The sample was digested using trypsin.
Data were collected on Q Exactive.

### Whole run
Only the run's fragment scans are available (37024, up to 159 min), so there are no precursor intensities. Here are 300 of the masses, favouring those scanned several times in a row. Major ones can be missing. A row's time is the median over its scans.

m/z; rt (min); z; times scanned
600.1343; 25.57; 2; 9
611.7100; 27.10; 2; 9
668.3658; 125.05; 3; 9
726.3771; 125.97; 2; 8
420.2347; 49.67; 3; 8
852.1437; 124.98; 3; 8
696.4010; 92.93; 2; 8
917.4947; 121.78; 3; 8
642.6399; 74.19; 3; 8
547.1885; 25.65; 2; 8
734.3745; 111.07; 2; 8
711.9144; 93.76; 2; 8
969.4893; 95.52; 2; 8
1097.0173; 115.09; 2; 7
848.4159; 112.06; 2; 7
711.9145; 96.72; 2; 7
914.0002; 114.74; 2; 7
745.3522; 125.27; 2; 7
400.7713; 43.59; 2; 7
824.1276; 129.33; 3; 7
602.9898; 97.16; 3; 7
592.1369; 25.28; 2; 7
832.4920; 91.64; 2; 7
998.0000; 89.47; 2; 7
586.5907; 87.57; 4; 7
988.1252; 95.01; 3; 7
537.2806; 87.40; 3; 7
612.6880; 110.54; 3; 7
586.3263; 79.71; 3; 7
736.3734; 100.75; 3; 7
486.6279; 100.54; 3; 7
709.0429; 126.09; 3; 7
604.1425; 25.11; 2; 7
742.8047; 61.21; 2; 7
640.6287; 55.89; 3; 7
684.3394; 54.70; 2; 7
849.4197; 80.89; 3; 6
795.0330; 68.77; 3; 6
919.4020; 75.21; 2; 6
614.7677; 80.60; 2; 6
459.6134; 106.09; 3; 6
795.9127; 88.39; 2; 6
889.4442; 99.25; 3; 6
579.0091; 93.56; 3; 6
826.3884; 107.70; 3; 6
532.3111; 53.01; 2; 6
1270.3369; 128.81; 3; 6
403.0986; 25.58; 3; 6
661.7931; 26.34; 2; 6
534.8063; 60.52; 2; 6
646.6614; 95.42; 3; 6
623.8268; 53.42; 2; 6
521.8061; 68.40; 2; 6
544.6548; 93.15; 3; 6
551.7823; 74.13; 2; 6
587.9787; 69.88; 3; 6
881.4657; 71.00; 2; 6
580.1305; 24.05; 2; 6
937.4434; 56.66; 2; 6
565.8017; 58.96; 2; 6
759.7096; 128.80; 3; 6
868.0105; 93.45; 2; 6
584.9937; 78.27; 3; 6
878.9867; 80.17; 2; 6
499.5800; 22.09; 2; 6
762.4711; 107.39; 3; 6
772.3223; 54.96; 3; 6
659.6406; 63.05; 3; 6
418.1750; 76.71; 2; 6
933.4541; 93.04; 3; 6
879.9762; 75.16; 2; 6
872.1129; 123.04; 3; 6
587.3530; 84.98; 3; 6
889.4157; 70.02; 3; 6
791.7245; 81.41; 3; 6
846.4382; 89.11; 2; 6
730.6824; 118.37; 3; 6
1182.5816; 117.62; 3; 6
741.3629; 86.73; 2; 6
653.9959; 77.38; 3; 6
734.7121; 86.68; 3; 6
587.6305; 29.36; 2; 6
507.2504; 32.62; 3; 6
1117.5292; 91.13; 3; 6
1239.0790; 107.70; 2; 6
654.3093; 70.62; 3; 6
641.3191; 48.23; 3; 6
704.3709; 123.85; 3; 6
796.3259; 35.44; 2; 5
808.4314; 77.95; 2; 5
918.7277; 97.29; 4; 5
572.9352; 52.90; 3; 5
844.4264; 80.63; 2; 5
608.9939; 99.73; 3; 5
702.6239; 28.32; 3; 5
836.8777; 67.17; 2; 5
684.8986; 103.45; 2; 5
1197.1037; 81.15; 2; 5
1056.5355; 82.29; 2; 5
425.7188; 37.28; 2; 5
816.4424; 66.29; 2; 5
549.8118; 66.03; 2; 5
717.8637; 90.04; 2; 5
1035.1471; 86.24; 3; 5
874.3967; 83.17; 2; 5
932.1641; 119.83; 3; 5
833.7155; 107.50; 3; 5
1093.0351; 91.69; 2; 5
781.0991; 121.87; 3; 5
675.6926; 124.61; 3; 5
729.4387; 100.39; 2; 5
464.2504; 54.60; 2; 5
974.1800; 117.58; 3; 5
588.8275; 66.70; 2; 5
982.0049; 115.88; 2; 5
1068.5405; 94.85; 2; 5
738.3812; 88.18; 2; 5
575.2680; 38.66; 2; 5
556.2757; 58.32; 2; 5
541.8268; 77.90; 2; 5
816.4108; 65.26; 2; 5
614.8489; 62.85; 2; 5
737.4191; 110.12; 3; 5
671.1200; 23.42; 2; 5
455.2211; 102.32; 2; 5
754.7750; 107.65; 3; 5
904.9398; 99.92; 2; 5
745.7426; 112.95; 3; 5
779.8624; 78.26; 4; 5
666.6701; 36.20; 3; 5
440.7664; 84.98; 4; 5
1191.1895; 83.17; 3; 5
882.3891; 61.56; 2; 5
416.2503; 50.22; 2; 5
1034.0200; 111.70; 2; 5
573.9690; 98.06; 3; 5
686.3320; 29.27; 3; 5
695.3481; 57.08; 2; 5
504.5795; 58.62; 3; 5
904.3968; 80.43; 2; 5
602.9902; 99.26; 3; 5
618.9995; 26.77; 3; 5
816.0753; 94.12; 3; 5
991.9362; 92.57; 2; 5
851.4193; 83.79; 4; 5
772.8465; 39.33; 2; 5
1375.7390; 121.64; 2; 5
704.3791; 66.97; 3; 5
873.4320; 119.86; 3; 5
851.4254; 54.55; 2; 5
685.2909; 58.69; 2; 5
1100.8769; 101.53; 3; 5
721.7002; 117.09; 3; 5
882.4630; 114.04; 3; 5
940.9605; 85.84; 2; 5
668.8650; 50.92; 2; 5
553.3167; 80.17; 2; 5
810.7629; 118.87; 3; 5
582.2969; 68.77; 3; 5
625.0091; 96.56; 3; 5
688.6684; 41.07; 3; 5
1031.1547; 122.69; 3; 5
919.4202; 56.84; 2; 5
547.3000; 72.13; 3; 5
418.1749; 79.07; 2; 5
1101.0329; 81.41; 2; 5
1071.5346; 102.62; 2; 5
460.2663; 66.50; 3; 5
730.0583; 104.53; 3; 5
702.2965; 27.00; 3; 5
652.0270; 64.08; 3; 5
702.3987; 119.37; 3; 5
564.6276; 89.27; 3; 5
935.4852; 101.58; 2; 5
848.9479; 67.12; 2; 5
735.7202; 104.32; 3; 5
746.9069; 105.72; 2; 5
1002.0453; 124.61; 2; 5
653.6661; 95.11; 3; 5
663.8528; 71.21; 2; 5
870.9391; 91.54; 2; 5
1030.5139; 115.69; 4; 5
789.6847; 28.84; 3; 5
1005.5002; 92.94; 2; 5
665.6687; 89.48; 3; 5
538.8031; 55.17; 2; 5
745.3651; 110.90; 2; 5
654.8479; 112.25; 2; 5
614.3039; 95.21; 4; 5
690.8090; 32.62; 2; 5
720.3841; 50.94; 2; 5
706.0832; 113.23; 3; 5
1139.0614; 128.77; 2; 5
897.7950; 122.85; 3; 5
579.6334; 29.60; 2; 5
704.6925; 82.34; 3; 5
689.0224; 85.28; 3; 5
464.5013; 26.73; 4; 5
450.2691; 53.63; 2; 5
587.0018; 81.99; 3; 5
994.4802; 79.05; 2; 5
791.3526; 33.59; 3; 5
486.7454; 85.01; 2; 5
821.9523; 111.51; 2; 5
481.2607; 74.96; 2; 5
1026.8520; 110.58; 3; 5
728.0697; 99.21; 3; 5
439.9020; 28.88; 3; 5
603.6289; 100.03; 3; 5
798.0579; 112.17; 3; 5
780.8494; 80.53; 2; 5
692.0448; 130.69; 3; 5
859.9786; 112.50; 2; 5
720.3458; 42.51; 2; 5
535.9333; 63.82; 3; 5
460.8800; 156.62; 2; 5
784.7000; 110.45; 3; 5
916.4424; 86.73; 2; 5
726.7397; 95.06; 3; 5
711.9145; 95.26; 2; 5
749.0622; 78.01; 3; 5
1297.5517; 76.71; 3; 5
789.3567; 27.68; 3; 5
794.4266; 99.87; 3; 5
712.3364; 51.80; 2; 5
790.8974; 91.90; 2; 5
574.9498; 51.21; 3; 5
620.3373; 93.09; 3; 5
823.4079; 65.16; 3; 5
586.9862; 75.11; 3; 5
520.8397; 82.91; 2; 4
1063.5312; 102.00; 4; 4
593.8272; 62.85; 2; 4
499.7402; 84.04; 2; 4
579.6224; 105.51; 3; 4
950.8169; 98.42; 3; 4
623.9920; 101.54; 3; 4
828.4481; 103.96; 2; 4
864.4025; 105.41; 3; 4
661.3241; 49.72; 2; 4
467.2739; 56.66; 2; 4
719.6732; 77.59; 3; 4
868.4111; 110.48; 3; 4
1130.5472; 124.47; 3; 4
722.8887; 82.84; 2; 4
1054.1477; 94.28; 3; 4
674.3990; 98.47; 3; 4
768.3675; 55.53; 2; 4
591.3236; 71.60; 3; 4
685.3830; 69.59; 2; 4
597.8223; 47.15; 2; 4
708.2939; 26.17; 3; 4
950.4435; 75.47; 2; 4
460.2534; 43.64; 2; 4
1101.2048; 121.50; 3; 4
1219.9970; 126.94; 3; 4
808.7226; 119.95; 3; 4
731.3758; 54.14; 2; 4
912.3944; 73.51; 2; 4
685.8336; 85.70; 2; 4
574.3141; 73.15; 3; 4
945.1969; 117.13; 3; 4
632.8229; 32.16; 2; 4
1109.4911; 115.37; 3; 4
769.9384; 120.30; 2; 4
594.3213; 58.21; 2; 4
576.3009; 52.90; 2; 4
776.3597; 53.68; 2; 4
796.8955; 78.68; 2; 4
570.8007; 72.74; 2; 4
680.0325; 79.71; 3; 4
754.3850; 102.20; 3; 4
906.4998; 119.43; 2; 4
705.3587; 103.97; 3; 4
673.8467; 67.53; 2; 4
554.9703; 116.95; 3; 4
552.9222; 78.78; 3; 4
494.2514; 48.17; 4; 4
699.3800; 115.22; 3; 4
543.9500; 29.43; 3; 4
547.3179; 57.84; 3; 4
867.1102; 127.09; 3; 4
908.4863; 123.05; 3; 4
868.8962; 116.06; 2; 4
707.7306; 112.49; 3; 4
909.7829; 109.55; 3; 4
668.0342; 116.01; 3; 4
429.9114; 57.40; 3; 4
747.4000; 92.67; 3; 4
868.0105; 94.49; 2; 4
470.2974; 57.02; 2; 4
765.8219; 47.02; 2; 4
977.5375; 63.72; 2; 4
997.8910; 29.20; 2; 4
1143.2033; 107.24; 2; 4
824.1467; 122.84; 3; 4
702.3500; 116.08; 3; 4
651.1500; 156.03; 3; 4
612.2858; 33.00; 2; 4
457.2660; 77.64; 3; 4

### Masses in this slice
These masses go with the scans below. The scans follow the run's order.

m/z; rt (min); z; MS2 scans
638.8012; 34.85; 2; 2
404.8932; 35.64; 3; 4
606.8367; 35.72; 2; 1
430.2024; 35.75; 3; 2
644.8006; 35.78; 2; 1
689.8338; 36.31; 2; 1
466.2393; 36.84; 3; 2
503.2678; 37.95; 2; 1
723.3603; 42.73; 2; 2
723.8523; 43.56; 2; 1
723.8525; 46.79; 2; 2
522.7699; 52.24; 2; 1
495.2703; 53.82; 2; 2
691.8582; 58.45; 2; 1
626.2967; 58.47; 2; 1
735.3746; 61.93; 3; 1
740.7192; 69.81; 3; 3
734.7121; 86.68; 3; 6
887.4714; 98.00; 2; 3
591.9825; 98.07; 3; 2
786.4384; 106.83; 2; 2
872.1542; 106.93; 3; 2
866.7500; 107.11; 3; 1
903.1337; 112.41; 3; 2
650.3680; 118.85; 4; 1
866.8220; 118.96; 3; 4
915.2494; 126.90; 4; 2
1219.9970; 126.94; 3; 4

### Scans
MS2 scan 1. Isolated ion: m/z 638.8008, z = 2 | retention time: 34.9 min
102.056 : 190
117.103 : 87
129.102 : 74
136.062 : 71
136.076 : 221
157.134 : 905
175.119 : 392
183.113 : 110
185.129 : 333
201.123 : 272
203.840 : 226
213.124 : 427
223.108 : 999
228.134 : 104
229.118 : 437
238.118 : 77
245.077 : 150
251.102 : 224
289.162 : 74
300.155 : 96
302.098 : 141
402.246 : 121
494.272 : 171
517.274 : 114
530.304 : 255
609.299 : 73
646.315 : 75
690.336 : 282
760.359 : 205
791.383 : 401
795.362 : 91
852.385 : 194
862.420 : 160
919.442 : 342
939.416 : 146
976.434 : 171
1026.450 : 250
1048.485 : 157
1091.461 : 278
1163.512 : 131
Fragment assignments: 102.06: immonium E, 175.12: y1, 201.12: a2, 229.12: b2, 302.10: internal DEG, 530.30: y5, 690.34: y6, 791.38: y7, 862.42: y8, 919.44: y9, 1048.49: y10, 1163.51: y11
What it could be:
#1 LDEGATC[+57.0215]GNAIR, 0.99
Apparently also in the isolation window: SYSSGGEDGYVR, 2+, precursor 638.78. Ions: 251.10: b2, 494.27: y4, 609.30: y5, 795.36: y7, 852.39: y8, 939.42: y9, 1026.45: y10

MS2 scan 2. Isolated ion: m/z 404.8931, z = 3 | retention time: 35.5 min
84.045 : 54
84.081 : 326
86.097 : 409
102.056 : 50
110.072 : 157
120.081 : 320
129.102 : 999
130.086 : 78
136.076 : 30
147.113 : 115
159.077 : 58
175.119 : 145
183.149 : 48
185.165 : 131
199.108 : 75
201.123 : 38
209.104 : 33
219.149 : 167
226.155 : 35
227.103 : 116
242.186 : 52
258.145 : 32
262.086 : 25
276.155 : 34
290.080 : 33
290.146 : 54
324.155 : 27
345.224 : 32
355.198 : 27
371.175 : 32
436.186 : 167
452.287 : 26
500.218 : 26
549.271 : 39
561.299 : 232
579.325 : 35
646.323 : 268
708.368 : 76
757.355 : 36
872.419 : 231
Fragment assignments: 84.05: immonium E-H2O, 84.08: immonium K-NH3, 86.10: immonium L/I, 102.06: immonium E, 129.10: y1-H2O, 130.09: y1-NH3, 147.11: y1, 185.17: a2, 258.15: y2-H2O, 276.16: y2, 324.16: internal PEP, 355.20: internal KPE, 371.18: internal PIC[+57.0215], 436.19: y3, 500.22: internal EPIC[+57.0215], 549.27: y4, 646.32: y5, 757.36: y6-H2O, 872.42: y7
What it could be:
#1 VLKPEPIC[+57.0215]EK, 0.99

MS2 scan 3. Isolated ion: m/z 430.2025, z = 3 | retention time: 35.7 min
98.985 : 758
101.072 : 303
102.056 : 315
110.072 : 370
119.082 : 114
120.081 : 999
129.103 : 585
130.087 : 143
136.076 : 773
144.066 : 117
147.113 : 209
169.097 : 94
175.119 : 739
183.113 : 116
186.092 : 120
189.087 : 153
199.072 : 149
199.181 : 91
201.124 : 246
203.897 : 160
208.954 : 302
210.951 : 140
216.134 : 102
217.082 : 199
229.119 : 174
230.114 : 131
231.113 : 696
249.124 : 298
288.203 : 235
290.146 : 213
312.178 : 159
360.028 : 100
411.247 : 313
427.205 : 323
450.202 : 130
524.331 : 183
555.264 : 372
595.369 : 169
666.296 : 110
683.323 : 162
Fragment assignments: 101.07: immonium Q, 102.06: a1, 110.07: immonium H, 120.08: immonium F, 175.12: y1, 249.12: a2, 290.15: y2, 427.21: y3, 450.20: y7(2+), 555.26: y4, 666.30: y5-NH3, 683.32: y5
What it could be:
#1 EFLDTQQHDR, 0.99

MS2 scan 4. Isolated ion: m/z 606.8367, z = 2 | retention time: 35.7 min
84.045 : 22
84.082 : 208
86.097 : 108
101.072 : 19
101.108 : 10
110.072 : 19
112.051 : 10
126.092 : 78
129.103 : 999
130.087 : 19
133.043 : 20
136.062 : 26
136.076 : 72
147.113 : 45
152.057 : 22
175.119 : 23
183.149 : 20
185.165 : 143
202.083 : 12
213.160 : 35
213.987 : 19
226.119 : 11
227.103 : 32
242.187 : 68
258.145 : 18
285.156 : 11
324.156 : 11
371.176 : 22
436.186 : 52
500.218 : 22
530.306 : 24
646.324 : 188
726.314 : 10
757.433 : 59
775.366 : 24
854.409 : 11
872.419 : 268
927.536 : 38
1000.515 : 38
Same neutral mass as scan 2, in a different charge state and at about the same time. Recurring here: scan 2's y1, y3, y5 and y7.
Fragment assignments: 84.05: immonium E-H2O, 84.08: immonium K-NH3, 86.10: immonium L/I, 101.11: immonium K, 129.10: y1-H2O, 130.09: y1-NH3, 133.04: immonium C(cam), 147.11: y1, 185.17: a2, 213.16: b2, 258.15: y2-H2O, 324.16: internal PEP, 371.18: internal PIC[+57.0215], 436.19: y3, 500.22: internal EPIC[+57.0215], 646.32: y5, 726.31: internal PEPIC[+57.0215]E, 775.37: y6, 854.41: y7-H2O, 872.42: y7, 1000.52: y8
What it could be:
#1 VLKPEPIC[+57.0215]EK, 0.99

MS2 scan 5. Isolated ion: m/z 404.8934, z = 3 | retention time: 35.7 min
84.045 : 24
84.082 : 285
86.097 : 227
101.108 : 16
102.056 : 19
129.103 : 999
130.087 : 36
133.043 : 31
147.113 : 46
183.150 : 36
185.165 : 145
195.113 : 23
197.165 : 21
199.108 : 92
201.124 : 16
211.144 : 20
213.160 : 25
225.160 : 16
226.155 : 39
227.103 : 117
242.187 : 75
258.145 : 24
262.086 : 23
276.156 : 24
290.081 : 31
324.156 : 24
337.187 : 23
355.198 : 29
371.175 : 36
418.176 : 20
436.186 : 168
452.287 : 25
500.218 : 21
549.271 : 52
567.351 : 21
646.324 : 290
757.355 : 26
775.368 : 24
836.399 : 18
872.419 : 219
Same neutral mass as scan 4, at another charge and at about the same time. Recurring here: scan 4's b2, y1, y3, y5, y6 and y7.
Fragment assignments: 84.05: immonium E-H2O, 84.08: immonium K-NH3, 86.10: immonium L/I, 101.11: immonium K, 102.06: immonium E, 129.10: y1-H2O, 130.09: y1-NH3, 133.04: immonium C(cam), 147.11: y1, 185.17: a2, 199.11: internal PE-CO, 211.14: b4-NH3(2+), 213.16: b2, 226.16: internal KP, 227.10: internal PE, 242.19: internal LK, 258.15: y2-H2O, 262.09: internal C[+57.0215]E-CO, 276.16: y2, 290.08: internal C[+57.0215]E, 324.16: internal PEP, 337.19: internal KPE-H2O, 355.20: internal KPE, 371.18: internal PIC[+57.0215], 418.18: y3-H2O, 436.19: y3, 500.22: internal EPIC[+57.0215], 549.27: y4, 567.35: b5, 646.32: y5, 757.36: y6-H2O, 775.37: y6, 872.42: y7
What it could be:
#1 VLKPEPIC[+57.0215]EK, 0.99

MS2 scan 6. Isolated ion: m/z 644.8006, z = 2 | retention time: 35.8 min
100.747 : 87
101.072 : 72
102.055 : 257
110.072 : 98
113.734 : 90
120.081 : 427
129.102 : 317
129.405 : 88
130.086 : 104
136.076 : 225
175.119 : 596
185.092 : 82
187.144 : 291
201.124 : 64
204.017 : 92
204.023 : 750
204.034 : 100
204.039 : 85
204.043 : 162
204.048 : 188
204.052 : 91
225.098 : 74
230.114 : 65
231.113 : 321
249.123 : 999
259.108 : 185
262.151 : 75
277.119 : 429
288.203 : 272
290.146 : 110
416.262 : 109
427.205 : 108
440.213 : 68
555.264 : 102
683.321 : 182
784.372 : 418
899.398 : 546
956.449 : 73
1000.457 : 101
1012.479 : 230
Same neutral mass as scan 3, in a different charge state and at about the same time. The peaks in common include that scan's y1, y2, y3, y4 and y5.
Fragment assignments: 101.07: immonium Q, 102.06: a1, 110.07: immonium H, 120.08: immonium F, 175.12: y1, 230.11: internal TQ, 249.12: a2, 259.11: b2-H2O, 277.12: b2, 290.15: y2, 427.21: y3, 555.26: y4, 683.32: y5, 784.37: y6, 899.40: y7, 1012.48: y8
What it could be:
#1 EFLDTQQHDR, 0.99

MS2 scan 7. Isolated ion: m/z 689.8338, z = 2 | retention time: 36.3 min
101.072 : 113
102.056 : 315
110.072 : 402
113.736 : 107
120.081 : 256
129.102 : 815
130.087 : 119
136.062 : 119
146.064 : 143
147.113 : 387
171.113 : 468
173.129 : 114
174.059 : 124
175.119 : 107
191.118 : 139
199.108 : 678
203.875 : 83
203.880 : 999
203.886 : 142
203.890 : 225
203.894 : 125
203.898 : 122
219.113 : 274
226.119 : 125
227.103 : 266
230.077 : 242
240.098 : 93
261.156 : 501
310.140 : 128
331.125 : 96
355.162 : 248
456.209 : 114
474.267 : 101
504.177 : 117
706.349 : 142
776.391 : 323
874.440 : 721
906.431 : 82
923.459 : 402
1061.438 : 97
Fragment assignments: 101.07: immonium Q, 102.06: immonium E, 120.08: immonium F, 129.10: y1-H2O, 130.09: y1-NH3, 147.11: y1, 171.11: a2, 199.11: b2, 261.16: y2, 310.14: b3-H2O, 355.16: internal PEQ, 456.21: b4, 474.27: y4, 776.39: y7, 906.43: y8-NH3, 923.46: y8
What it could be:
#1 TPEQFSTNNVNK, 0.99

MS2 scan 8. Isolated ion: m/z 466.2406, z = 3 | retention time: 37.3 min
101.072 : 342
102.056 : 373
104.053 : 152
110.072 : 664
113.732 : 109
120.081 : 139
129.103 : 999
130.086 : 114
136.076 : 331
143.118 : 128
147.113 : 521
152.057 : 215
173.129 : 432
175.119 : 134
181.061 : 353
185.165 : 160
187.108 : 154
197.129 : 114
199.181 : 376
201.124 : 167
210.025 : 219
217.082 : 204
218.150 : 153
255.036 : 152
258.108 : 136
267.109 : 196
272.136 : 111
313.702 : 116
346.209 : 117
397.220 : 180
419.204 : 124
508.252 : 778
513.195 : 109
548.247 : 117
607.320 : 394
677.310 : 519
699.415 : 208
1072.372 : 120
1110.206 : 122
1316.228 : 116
Fragment assignments: 101.07: immonium Q, 102.06: immonium E, 110.07: immonium H, 129.10: y1-H2O, 130.09: y1-NH3, 147.11: y1, 201.12: y2-NH3, 218.15: y2, 267.11: b2, 346.21: y3, 508.25: b4, 607.32: b5, 677.31: y6
What it could be:
#1 HEIQVISDEQAK, 0.99

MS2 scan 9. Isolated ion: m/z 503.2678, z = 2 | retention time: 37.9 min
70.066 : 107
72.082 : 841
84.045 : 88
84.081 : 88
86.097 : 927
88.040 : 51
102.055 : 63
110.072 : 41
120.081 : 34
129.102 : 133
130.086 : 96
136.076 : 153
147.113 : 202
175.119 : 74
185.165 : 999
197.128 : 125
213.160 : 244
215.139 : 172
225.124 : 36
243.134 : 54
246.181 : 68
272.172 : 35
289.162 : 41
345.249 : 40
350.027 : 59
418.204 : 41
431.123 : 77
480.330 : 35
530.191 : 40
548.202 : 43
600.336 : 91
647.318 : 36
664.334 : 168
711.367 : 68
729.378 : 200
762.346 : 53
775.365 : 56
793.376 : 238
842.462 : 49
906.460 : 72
Fragment assignments: 72.08: immonium V, 84.05: immonium E-H2O, 84.08: immonium K-NH3, 86.10: immonium L/I, 88.04: immonium D, 102.06: immonium E, 129.10: y1-H2O, 130.09: y1-NH3, 147.11: y1, 185.17: a2, 213.16: b2, 215.14: internal LE-CO, 225.12: internal LE-H2O, 243.13: internal LE, 246.18: y2, 345.25: y3, 600.34: y6-CH4SO, 664.33: y6, 729.38: y7-CH4SO, 775.37: y7-H2O, 793.38: y7, 842.46: y8-CH4SO, 906.46: y8
What it could be:
#1 VLEGM[+15.9949]DVVK, 0.99

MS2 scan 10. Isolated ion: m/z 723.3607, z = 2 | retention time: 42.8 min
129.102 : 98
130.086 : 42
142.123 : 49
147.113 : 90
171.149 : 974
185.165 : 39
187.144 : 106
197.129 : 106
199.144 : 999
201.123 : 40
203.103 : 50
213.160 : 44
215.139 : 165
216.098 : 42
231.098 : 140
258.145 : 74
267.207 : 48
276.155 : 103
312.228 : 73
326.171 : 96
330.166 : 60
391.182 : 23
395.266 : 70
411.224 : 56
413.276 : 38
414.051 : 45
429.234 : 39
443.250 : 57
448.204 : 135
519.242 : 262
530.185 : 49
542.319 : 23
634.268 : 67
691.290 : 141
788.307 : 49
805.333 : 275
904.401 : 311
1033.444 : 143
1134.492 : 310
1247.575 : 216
Fragment assignments: 129.10: y1-H2O, 130.09: y1-NH3, 147.11: y1, 171.15: a2, 185.17: internal VI-CO, 187.14: internal IT-CO, 197.13: internal IT-H2O, 199.14: b2, 203.10: internal TE-CO, 213.16: internal VI, 215.14: internal IT, 231.10: internal TE, 258.15: y2-H2O, 276.16: y2, 312.23: b3, 330.17: internal TEV, 391.18: y3, 395.27: b4-H2O, 413.28: b4, 443.25: internal VITE, 448.20: y4, 519.24: y5, 542.32: b5, 634.27: y6, 691.29: y7, 788.31: y8-NH3, 805.33: y8, 904.40: y9, 1033.44: y10, 1134.49: y11, 1247.58: y12
What it could be:
#1 VVITEVNGDAGDEK, 0.99

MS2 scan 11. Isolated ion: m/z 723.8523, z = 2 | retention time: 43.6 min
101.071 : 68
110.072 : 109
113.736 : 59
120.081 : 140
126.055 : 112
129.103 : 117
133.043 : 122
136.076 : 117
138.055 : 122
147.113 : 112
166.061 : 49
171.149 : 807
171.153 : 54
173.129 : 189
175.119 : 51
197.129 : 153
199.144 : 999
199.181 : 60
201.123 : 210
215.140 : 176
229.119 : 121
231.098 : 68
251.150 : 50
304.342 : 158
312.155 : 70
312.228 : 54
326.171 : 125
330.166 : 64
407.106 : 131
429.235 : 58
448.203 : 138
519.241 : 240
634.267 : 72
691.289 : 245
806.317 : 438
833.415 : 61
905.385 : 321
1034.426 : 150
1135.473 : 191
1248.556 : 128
Against scan 10, the neutral mass is about 0.98 Da heavier. Shared peaks include scan 10's b2, b3, y1, y4, y5, y6 and y7. Shifted by that mass: that scan's y8 to 806.32, y9 to 905.39, y10 to 1034.43, y11 to 1135.47, y12 to 1248.56.
Fragment assignments: 129.10: y1-H2O, 147.11: y1, 171.15: a2, 197.13: internal IT-H2O, 199.14: b2, 201.12: internal EV-CO, 215.14: internal IT, 229.12: internal EV, 231.10: internal TE, 312.16: internal TEV-H2O, 312.23: b3, 330.17: internal TEV, 448.20: y4, 519.24: y5, 634.27: y6, 691.29: y7, 806.32: y8, 905.39: y9, 1034.43: y10, 1135.47: y11, 1248.56: y12
What it could be:
#1 VVITEVN[+0.9840]GDAGDEK, 0.99

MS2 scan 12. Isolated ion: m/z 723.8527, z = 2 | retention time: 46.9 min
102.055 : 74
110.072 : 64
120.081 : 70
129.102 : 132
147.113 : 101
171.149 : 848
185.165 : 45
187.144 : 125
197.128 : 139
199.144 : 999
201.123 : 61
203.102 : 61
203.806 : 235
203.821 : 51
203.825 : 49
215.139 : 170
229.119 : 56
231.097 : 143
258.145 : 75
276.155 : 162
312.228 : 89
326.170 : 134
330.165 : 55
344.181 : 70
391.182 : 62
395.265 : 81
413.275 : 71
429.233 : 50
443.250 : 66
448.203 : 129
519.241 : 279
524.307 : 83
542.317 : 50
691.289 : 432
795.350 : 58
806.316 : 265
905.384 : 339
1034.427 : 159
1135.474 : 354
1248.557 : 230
Same precursor as scan 11, but 3 min later. The peaks in common include that scan's y4, y5, y7, y8, y9, y10, y11 and y12.
Fragment assignments: 102.06: immonium E, 129.10: y1-H2O, 147.11: y1, 171.15: a2, 187.14: internal IT-CO, 197.13: internal IT-H2O, 199.14: b2, 201.12: internal EV-CO, 203.10: internal TE-CO, 215.14: internal IT, 229.12: internal EV, 231.10: internal TE, 258.15: y2-H2O, 276.16: y2, 312.23: b3, 326.17: internal ITE-H2O, 330.17: internal TEV, 344.18: internal ITE, 391.18: y3, 395.27: b4-H2O, 413.28: b4, 443.25: internal VITE, 448.20: y4, 519.24: y5, 524.31: b5-H2O, 542.32: b5, 691.29: y7, 806.32: y8, 905.38: y9, 1034.43: y10, 1135.47: y11, 1248.56: y12
What it could be:
#1 VVITEVN[+0.9840]GDAGDEK, 0.99

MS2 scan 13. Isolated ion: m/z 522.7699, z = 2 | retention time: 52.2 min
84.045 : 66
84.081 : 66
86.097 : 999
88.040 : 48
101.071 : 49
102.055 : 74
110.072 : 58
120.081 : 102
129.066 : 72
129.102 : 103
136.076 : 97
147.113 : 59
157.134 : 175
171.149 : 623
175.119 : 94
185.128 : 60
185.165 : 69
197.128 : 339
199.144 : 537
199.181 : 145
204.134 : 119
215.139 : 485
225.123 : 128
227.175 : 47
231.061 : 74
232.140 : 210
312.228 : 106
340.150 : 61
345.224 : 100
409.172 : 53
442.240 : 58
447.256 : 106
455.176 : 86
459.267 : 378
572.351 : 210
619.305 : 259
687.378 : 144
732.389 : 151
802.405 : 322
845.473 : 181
Fragment assignments: 84.05: immonium E-H2O, 86.10: immonium L/I, 88.04: immonium D, 102.06: a1, 175.12: y1, 215.14: a2, 225.12: b2-H2O, 231.06: internal DD, 232.14: y2, 340.15: b3-H2O, 345.22: y3, 442.24: y4-NH3, 455.18: b4-H2O, 459.27: y4, 572.35: y5, 687.38: y6, 802.41: y7
What it could be:
#1 EIDDINIGR, 0.99

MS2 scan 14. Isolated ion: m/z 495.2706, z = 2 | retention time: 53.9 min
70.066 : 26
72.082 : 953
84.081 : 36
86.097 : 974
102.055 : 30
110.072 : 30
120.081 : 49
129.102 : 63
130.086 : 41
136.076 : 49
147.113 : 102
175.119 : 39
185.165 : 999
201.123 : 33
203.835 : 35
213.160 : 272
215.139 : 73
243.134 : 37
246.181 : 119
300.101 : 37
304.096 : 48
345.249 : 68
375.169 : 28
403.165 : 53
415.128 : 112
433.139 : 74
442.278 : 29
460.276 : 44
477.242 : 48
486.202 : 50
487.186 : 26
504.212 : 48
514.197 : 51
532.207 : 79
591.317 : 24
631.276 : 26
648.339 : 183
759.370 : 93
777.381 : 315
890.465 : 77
Relative to scan 9, the neutral mass is about 15.99 Da lighter. The peaks in common include scan 9's b2, y1, y2 and y3. Moved by the same mass: that scan's y6 to 648.34, y7 to 777.38, y8 to 890.47.
Fragment assignments: 72.08: immonium V, 84.08: immonium K-NH3, 86.10: immonium L/I, 102.06: immonium E, 129.10: y1-H2O, 130.09: y1-NH3, 147.11: y1, 185.17: a2, 213.16: b2, 215.14: internal LE-CO, 243.13: internal LE, 246.18: y2, 304.10: internal GMD, 345.25: y3, 403.17: internal GMDV, 433.14: internal EGMD, 460.28: y4, 591.32: y5, 648.34: y6, 759.37: y7-H2O, 777.38: y7, 890.47: y8
What it could be:
#1 VLEGMDVVK, 0.99

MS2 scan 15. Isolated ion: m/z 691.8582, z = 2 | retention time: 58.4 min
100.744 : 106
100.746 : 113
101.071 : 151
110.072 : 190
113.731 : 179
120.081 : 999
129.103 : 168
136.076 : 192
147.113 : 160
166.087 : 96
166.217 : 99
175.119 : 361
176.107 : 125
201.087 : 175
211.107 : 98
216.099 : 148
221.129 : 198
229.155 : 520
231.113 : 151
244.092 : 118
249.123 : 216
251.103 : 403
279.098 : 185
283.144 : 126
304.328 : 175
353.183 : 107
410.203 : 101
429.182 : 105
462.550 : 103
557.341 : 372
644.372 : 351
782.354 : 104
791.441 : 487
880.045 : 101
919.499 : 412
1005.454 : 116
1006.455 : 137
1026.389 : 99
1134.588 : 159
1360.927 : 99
Fragment assignments: 101.07: immonium Q, 120.08: immonium F, 175.12: y1, 216.10: internal SQ, 221.13: a2, 231.11: b2-H2O, 249.12: b2, 557.34: y5, 644.37: y6, 791.44: y7, 919.50: y8, 1134.59: y10
What it could be:
#1 FTSQQFSPVSVR, 0.99

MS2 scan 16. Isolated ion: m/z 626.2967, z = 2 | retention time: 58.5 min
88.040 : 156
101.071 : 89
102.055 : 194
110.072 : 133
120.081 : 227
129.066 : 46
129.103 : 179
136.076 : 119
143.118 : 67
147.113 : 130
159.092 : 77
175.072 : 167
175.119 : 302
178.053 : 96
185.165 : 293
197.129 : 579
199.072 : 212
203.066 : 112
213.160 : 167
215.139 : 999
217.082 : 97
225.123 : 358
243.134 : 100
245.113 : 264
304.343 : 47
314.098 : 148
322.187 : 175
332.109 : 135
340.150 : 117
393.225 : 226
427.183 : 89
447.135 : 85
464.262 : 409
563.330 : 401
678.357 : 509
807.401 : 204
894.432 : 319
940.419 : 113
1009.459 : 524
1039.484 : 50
Fragment assignments: nothing assigned
What it could be: not identified

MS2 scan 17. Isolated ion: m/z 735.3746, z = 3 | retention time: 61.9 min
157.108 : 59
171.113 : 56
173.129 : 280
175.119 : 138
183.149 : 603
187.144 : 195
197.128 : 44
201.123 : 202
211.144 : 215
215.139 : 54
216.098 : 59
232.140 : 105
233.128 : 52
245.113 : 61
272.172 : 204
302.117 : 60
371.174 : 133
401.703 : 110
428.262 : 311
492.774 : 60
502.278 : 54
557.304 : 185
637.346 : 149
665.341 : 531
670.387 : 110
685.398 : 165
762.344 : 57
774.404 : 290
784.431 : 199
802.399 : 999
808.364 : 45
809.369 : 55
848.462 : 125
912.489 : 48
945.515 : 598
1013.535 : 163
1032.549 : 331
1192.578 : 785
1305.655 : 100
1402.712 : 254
Fragment assignments: 157.11: y1-H2O, 175.12: y1, 232.14: y2, 428.26: y4, 557.30: y5, 670.39: y6, 762.34: b7, 784.43: y7, 912.49: y8, 1013.54: y9
What it could be:
#1 KAVC[+57.0215]DTSLSQ[+0.9840]VTQNIEPVGR via the M+1 peak, 0.90

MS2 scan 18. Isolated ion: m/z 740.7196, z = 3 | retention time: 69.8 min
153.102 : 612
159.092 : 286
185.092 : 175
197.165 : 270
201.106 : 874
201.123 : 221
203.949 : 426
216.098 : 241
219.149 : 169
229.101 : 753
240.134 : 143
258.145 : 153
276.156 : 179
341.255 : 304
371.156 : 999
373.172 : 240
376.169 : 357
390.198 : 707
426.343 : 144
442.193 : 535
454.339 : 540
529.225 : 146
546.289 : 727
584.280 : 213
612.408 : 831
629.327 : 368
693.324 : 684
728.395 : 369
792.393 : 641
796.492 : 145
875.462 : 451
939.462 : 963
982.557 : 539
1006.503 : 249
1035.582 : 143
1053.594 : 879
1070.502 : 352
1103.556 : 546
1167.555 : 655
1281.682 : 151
Fragment assignments: 185.09: internal PS, 201.11: internal PM-CO, 201.12: internal IS, 229.10: internal PM, 258.15: y2-H2O, 276.16: y2, 341.26: b3, 371.16: internal PSAD, 373.17: y3-NH3, 376.17: internal PMF, 390.20: y3, 426.34: a4, 442.19: internal PSADA, 454.34: b4, 546.29: y5, 584.28: y10(2+), 612.41: b6, 629.33: y6-CH4SO, 693.32: y6, 728.40: y7-CH4SO, 792.39: y7, 796.49: b8, 875.46: y8-CH4SO, 939.46: y8, 982.56: b10, 1006.50: y9-CH4SO, 1035.58: b11-H2O, 1053.59: b11, 1070.50: y9, 1103.56: y10-CH4SO, 1167.56: y10, 1281.68: b13
What it could be:
#1 KVIISAPSADAPMFVM[+15.9949]GVNEK, 0.99

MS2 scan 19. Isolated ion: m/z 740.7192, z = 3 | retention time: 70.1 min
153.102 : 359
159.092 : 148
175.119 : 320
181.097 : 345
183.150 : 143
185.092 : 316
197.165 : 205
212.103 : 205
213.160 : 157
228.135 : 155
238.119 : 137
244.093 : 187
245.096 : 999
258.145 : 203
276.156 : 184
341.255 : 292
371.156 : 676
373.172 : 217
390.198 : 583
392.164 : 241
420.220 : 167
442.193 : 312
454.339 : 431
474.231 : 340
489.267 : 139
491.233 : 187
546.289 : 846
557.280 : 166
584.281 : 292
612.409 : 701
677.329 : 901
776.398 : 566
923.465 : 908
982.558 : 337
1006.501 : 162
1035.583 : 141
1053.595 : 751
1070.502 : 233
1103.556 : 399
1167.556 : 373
Same precursor as scan 18 and at about the same time. A modification may sit on another residue here, which would move the fragments between the two sites. Recurring here: that scan's b10, b11, y2, y3, y5, y9, y10 and y10(2+).
Fragment assignments: 185.09: internal PS, 213.16: internal VI, 244.09: internal NE, 245.10: internal PM[+15.9949], 258.15: y2-H2O, 276.16: y2, 341.26: b3, 371.16: internal PSAD, 373.17: y3-NH3, 390.20: y3, 392.16: internal PM[+15.9949]F, 442.19: internal PSADA, 454.34: b4, 489.27: y4, 491.23: internal PM[+15.9949]FV, 546.29: y5, 584.28: y10(2+), 612.41: b6, 677.33: y6, 776.40: y7, 923.47: y8, 982.56: b10, 1006.50: y9-CH4SO, 1035.58: b11-H2O, 1053.60: b11, 1070.50: y9, 1103.56: y10-CH4SO, 1167.56: y10
What it could be:
#1 KVIISAPSADAPM[+15.9949]FVMGVNEK, 0.99

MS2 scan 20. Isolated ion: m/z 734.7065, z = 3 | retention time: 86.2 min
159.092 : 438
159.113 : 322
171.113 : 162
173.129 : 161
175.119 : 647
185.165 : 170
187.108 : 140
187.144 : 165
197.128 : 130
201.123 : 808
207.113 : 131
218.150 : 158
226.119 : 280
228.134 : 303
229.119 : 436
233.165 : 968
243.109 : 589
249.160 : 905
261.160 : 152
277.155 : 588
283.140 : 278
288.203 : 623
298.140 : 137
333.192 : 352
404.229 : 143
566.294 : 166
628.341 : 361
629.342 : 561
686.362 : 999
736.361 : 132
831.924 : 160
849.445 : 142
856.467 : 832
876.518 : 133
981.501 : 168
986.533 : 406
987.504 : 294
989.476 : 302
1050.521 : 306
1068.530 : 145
Fragment assignments: 159.09: immonium W, 159.11: a2, 187.11: b2, 228.13: internal GLG, 283.14: internal GPQ, 333.19: y2, 404.23: y3, 566.29: b5, 629.34: y5, 686.36: y6, 736.36: b7-H2O, 849.45: b8-H2O, 856.47: y8, 981.50: b9, 987.50: y9, 1050.52: b10-H2O, 1068.53: b10
What it could be:
#1 SVLHESTLNSFMGLGPQAWK, 0.99

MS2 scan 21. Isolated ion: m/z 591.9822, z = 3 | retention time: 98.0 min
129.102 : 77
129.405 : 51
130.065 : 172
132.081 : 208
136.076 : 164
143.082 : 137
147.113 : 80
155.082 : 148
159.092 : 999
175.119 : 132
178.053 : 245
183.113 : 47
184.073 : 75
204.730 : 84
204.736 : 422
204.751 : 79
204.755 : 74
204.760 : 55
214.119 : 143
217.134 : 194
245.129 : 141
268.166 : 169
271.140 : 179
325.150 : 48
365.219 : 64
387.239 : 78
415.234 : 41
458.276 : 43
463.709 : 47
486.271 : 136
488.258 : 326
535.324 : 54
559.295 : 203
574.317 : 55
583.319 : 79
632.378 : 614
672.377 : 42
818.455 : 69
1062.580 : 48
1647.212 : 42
Fragment assignments: 129.10: y1-H2O, 143.08: b2, 147.11: y1, 155.08: internal PG, 159.09: immonium W, 183.11: y3(2+), 214.12: internal VN, 217.13: internal PF-CO, 245.13: internal PF, 268.17: y5(2+), 271.14: b3, 365.22: y3, 415.23: internal PGLF, 486.27: internal PGLFA, 535.32: y5, 583.32: b6, 632.38: y6, 818.46: y7, 1062.58: y9
What it could be:
#1 AAQVNVEPFWPGLFAK, 0.99

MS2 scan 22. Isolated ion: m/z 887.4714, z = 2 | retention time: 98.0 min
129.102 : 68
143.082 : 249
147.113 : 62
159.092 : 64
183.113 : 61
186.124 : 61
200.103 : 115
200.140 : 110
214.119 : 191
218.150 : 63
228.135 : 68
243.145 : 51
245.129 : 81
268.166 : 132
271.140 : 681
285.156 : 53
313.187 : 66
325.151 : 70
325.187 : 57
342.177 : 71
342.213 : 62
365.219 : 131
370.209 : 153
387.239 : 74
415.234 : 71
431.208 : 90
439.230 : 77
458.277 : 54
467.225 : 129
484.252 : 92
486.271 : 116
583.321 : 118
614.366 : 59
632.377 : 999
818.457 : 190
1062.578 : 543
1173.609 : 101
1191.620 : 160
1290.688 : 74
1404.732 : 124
Same neutral mass as scan 21, at another charge and at about the same time. Shared peaks include that scan's b2, b3, b6, y1, y3, y6, y7 and y9.
Fragment assignments: 129.10: y1-H2O, 143.08: b2, 147.11: y1, 159.09: immonium W, 186.12: internal VN-CO, 200.10: internal AQ, 200.14: y2-H2O, 214.12: internal VN, 218.15: y2, 228.14: internal QV, 243.15: a3, 245.13: internal PF, 268.17: internal PGL, 271.14: b3, 313.19: internal VNV, 342.18: internal QVN, 342.21: a4, 365.22: y3, 370.21: b4, 415.23: internal PGLF, 431.21: internal PFW, 467.23: b5-NH3, 484.25: b5, 486.27: internal PGLFA, 583.32: b6, 632.38: y6, 818.46: y7, 1062.58: y9, 1173.61: y10-H2O, 1191.62: y10, 1290.69: y11, 1404.73: y12
What it could be:
#1 AAQVNVEPFWPGLFAK, 0.99

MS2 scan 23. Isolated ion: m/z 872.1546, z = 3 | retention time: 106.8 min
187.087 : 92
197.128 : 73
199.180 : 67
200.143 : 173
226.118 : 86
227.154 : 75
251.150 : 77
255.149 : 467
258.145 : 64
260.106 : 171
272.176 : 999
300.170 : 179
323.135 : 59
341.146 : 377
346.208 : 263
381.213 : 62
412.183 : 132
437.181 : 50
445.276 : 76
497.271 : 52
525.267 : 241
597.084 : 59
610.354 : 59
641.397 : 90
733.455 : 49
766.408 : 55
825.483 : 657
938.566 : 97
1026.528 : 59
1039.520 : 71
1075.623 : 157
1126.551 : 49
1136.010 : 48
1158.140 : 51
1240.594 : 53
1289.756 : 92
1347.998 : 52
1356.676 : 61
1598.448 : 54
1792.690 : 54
Fragment assignments: 197.13: internal PV, 226.12: internal PAG, 251.15: internal IH, 258.15: y2-NH3, 272.18: a2, 300.17: b2, 341.15: internal PAGD, 346.21: y3, 381.21: internal PSPV, 412.18: internal PAGDA, 445.28: y4, 525.27: internal PAGDAL, 641.40: y6, 825.48: y8, 938.57: y9, 1075.62: y10, 1158.14: y22(2+), 1289.76: y12
What it could be:
#1 WLPAGDALLQM[+15.9949]ITIHLPSPVVAQK, 0.90

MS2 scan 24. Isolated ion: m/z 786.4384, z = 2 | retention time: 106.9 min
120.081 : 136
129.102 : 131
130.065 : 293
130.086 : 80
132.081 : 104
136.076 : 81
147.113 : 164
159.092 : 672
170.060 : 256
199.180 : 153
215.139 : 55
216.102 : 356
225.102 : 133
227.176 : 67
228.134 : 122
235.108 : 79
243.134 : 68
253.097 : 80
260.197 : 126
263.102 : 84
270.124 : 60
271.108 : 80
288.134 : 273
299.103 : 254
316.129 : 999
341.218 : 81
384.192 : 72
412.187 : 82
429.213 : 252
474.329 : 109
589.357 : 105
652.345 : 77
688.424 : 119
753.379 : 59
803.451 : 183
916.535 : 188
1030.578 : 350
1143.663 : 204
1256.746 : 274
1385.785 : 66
Fragment assignments: 129.10: y1-H2O, 130.09: y1-NH3, 147.11: y1, 159.09: immonium W, 199.18: internal LL-CO, 215.14: internal TI, 227.18: internal LL, 228.13: internal LN, 243.13: internal EL, 260.20: y2, 288.13: a2, 316.13: b2, 341.22: internal LLN, 429.21: b3, 474.33: y4, 589.36: y5, 688.42: y6, 803.45: y7, 916.54: y8, 1030.58: y9, 1143.66: y10, 1256.75: y11, 1385.79: y12
What it could be:
#1 WELLNLDVDTILK, 0.99

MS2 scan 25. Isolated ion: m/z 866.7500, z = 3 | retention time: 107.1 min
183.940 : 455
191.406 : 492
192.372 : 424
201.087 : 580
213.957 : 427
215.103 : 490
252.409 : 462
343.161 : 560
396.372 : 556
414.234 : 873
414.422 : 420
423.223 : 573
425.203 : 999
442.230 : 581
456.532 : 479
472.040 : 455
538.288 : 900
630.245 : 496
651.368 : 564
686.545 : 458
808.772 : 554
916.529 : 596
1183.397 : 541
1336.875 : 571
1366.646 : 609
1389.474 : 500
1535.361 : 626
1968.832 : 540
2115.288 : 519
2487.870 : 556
Fragment assignments: 343.16: b3, 414.23: a4, 425.20: y3, 442.23: b4, 538.29: y4, 651.37: y5, 1366.65: y11
What it could be:
#1 LDNVQEYQQIVDAEWDILYDK via the M+1 peak, 0.45
#2 LDNVQEYQ[+0.9840]QIVDAEWDILYDK, 0.15
#3 LDNVQ[+0.9840]EYQQIVDAEWDILYDK, 0.15
#4 LDNVQEYQQ[+0.9840]IVDAEWDILYDK, 0.10
A deamidated peptide is hard to tell from a heavier isotope of the unmodified one.

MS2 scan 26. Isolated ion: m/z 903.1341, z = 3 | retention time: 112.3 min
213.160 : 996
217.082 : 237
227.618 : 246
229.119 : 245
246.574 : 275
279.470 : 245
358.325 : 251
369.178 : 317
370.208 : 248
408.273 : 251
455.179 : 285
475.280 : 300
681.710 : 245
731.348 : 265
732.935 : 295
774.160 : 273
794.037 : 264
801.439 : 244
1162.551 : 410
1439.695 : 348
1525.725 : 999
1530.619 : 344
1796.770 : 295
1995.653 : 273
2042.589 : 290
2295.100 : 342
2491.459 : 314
Fragment assignments: nothing assigned
What it could be: no reliable match

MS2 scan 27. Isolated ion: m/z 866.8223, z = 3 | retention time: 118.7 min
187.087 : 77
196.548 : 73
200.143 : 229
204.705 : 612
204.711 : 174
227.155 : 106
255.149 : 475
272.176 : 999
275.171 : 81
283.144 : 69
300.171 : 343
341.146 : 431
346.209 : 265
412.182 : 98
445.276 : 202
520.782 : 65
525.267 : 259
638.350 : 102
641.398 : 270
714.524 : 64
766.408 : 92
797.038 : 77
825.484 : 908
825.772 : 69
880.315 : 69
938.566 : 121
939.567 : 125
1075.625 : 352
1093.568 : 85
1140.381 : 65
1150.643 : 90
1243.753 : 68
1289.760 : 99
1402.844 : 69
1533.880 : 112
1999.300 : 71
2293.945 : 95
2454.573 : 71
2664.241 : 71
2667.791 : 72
Against scan 23, this peptide measures about 16.00 Da lighter. Shared peaks include scan 23's b2, y3, y4, y6, y8, y9, y10 and y12.
Fragment assignments: 272.18: a2, 275.17: y2, 300.17: b2, 341.15: internal PAGD, 346.21: y3, 412.18: internal PAGDA, 445.28: y4, 525.27: internal PAGDAL, 641.40: y6, 825.48: y8, 938.57: y9, 939.57: y9 iso1, 1075.63: y10, 1289.76: y12, 1402.84: y13, 1533.88: y14
What it could be:
#1 WLPAGDALLQMITIHLPSPVVAQK, 0.90

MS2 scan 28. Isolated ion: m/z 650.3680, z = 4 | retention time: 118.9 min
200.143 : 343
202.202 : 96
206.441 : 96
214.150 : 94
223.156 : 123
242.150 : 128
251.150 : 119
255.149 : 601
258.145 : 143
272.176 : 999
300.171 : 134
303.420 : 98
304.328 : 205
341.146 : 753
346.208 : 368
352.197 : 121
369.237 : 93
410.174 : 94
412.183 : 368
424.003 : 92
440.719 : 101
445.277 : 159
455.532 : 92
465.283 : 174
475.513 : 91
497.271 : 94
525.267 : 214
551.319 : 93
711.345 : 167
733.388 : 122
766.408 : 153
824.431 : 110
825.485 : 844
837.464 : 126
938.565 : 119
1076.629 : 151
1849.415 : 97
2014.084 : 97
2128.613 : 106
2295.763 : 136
The same neutral mass as scan 27, in a different charge state and at about the same time. Recurring here: that scan's b2, y3, y4, y8 and y9.
Fragment assignments: 258.15: y2-NH3, 272.18: a2, 300.17: b2, 341.15: internal PAGD, 346.21: y3, 352.20: internal TIH, 412.18: internal PAGDA, 445.28: y4, 465.28: internal ITIH, 525.27: internal PAGDAL, 551.32: internal PSPVVA, 711.35: b7, 824.43: b8, 825.49: y8, 938.57: y9
What it could be:
#1 WLPAGDALLQMITIHLPSPVVAQK, 0.90

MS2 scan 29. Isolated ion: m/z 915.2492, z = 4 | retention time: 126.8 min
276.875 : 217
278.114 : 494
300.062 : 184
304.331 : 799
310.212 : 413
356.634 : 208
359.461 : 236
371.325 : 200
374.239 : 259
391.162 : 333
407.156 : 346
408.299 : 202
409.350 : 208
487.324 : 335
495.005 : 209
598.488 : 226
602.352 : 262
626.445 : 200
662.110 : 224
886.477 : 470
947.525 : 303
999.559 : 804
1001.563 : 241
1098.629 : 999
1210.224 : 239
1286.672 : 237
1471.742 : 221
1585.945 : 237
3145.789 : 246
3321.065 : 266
Fragment assignments: 310.21: internal PLV, 374.24: y4, 391.16: internal NEF, 407.16: internal YNE, 487.32: y5, 602.35: y6, 886.48: b8, 947.53: y18(2+), 999.56: b9, 1098.63: b10, 1286.67: y12, 1471.74: y14
What it could be:
#1 ILGAQQQFIVYNEFLPLVLGQHTIDAFDLGLGK, 0.90

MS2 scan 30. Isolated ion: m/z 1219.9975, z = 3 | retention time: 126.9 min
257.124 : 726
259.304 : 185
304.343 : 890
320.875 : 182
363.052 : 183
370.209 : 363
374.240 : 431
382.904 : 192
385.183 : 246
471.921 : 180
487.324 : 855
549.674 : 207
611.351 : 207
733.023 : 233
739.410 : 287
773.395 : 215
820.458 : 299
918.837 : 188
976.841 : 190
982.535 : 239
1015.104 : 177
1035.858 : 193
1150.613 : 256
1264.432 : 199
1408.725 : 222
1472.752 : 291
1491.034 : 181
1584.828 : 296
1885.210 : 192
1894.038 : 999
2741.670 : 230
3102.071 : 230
Fragment assignments: 257.12: internal GAQ, 370.21: internal LGAQ, 374.24: y4, 385.18: internal QQQ, 487.32: y5, 611.35: b6, 739.41: b7, 820.46: y8, 982.54: b9-NH3, 1584.83: y15, 1894.04: y18
What it could be:
#1 ILGAQQQFIVYNEFLPLVLGQHTIDAFDLGLGK, 0.60
#2 anything else, 0.40

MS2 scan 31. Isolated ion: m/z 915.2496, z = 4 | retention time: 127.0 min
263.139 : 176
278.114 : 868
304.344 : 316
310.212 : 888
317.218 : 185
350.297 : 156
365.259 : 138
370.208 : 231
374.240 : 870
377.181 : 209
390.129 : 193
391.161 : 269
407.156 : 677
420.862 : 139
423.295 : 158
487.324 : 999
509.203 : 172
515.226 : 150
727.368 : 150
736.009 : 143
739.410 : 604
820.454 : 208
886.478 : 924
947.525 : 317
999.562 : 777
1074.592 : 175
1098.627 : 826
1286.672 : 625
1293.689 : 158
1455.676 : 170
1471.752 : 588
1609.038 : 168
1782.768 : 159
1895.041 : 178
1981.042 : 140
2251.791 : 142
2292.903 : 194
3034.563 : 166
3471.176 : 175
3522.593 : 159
Same precursor as scan 29 and at about the same time. Shared peaks include that scan's b8, b9, b10, y4, y5, y12, y14 and y18(2+).
Fragment assignments: 263.14: internal VY, 278.11: internal YN, 310.21: internal PLV, 317.22: y3, 370.21: internal LGAQ, 374.24: y4, 377.18: internal VYN, 391.16: internal NEF, 407.16: internal YNE, 423.30: internal LPLV, 487.32: y5, 727.37: y14-H2O(2+), 739.41: b7, 820.45: y8, 886.48: b8, 947.53: y18(2+), 999.56: b9, 1098.63: b10, 1286.67: y12, 1471.75: y14
What it could be:
#1 ILGAQQQFIVYNEFLPLVLGQHTIDAFDLGLGK, 0.90

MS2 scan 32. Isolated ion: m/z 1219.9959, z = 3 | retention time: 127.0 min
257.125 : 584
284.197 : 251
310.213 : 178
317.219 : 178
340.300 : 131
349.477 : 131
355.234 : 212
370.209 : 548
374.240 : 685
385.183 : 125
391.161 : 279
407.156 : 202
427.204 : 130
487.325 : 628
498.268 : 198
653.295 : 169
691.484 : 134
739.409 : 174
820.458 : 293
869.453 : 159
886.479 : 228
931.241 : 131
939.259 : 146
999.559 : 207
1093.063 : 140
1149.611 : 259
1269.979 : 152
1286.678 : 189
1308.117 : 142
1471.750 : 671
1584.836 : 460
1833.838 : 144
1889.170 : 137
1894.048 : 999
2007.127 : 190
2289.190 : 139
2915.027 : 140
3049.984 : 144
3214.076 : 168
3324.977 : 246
The same neutral mass as scan 29, in a different charge state and at about the same time. Recurring here: scan 29's b8, b9, y4, y5, y12 and y14.
Fragment assignments: 257.13: internal QQ, 284.20: b3, 310.21: internal PLV, 317.22: y3, 355.23: b4, 370.21: internal LGAQ, 374.24: y4, 385.18: internal QQQ, 391.16: internal NEF, 407.16: internal YNE, 487.33: y5, 739.41: b7, 820.46: y8, 869.45: b8-NH3, 886.48: b8, 999.56: b9, 1149.61: y11, 1286.68: y12, 1471.75: y14, 1584.84: y15, 1894.05: y18, 2007.13: y19
What it could be:
#1 ILGAQQQFIVYNEFLPLVLGQHTIDAFDLGLGK, 0.90

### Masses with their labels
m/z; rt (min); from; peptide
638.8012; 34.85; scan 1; LDEGATC[+57.0215]GNAIR
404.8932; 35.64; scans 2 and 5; VLKPEPIC[+57.0215]EK
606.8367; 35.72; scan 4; VLKPEPIC[+57.0215]EK
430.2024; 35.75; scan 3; EFLDTQQHDR
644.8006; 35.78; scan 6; EFLDTQQHDR
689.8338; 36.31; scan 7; TPEQFSTNNVNK
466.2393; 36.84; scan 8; HEIQVISDEQAK
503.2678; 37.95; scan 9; VLEGM[+15.9949]DVVK
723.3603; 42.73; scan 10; VVITEVNGDAGDEK
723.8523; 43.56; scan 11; VVITEVN[+0.9840]GDAGDEK
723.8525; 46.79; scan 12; VVITEVN[+0.9840]GDAGDEK
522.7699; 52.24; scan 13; EIDDINIGR
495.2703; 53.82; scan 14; VLEGMDVVK
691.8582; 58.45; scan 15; FTSQQFSPVSVR
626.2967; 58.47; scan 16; unassigned
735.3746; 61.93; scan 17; KAVC[+57.0215]DTSLSQ[+0.9840]VTQNIEPVGR via the M+1 peak
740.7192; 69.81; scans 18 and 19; KVIISAPSADAPMFVM[+15.9949]GVNEK
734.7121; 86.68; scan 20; SVLHESTLNSFMGLGPQAWK
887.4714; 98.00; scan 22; AAQVNVEPFWPGLFAK
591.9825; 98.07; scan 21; AAQVNVEPFWPGLFAK
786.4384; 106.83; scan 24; WELLNLDVDTILK
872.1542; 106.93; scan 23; WLPAGDALLQM[+15.9949]ITIHLPSPVVAQK
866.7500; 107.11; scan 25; LDNVQEYQQIVDAEWDILYDK via the M+1 peak (uncertain)
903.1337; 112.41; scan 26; unassigned
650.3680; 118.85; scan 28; WLPAGDALLQMITIHLPSPVVAQK
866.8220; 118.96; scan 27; WLPAGDALLQMITIHLPSPVVAQK
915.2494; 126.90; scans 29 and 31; ILGAQQQFIVYNEFLPLVLGQHTIDAFDLGLGK
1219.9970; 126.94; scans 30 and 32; ILGAQQQFIVYNEFLPLVLGQHTIDAFDLGLGK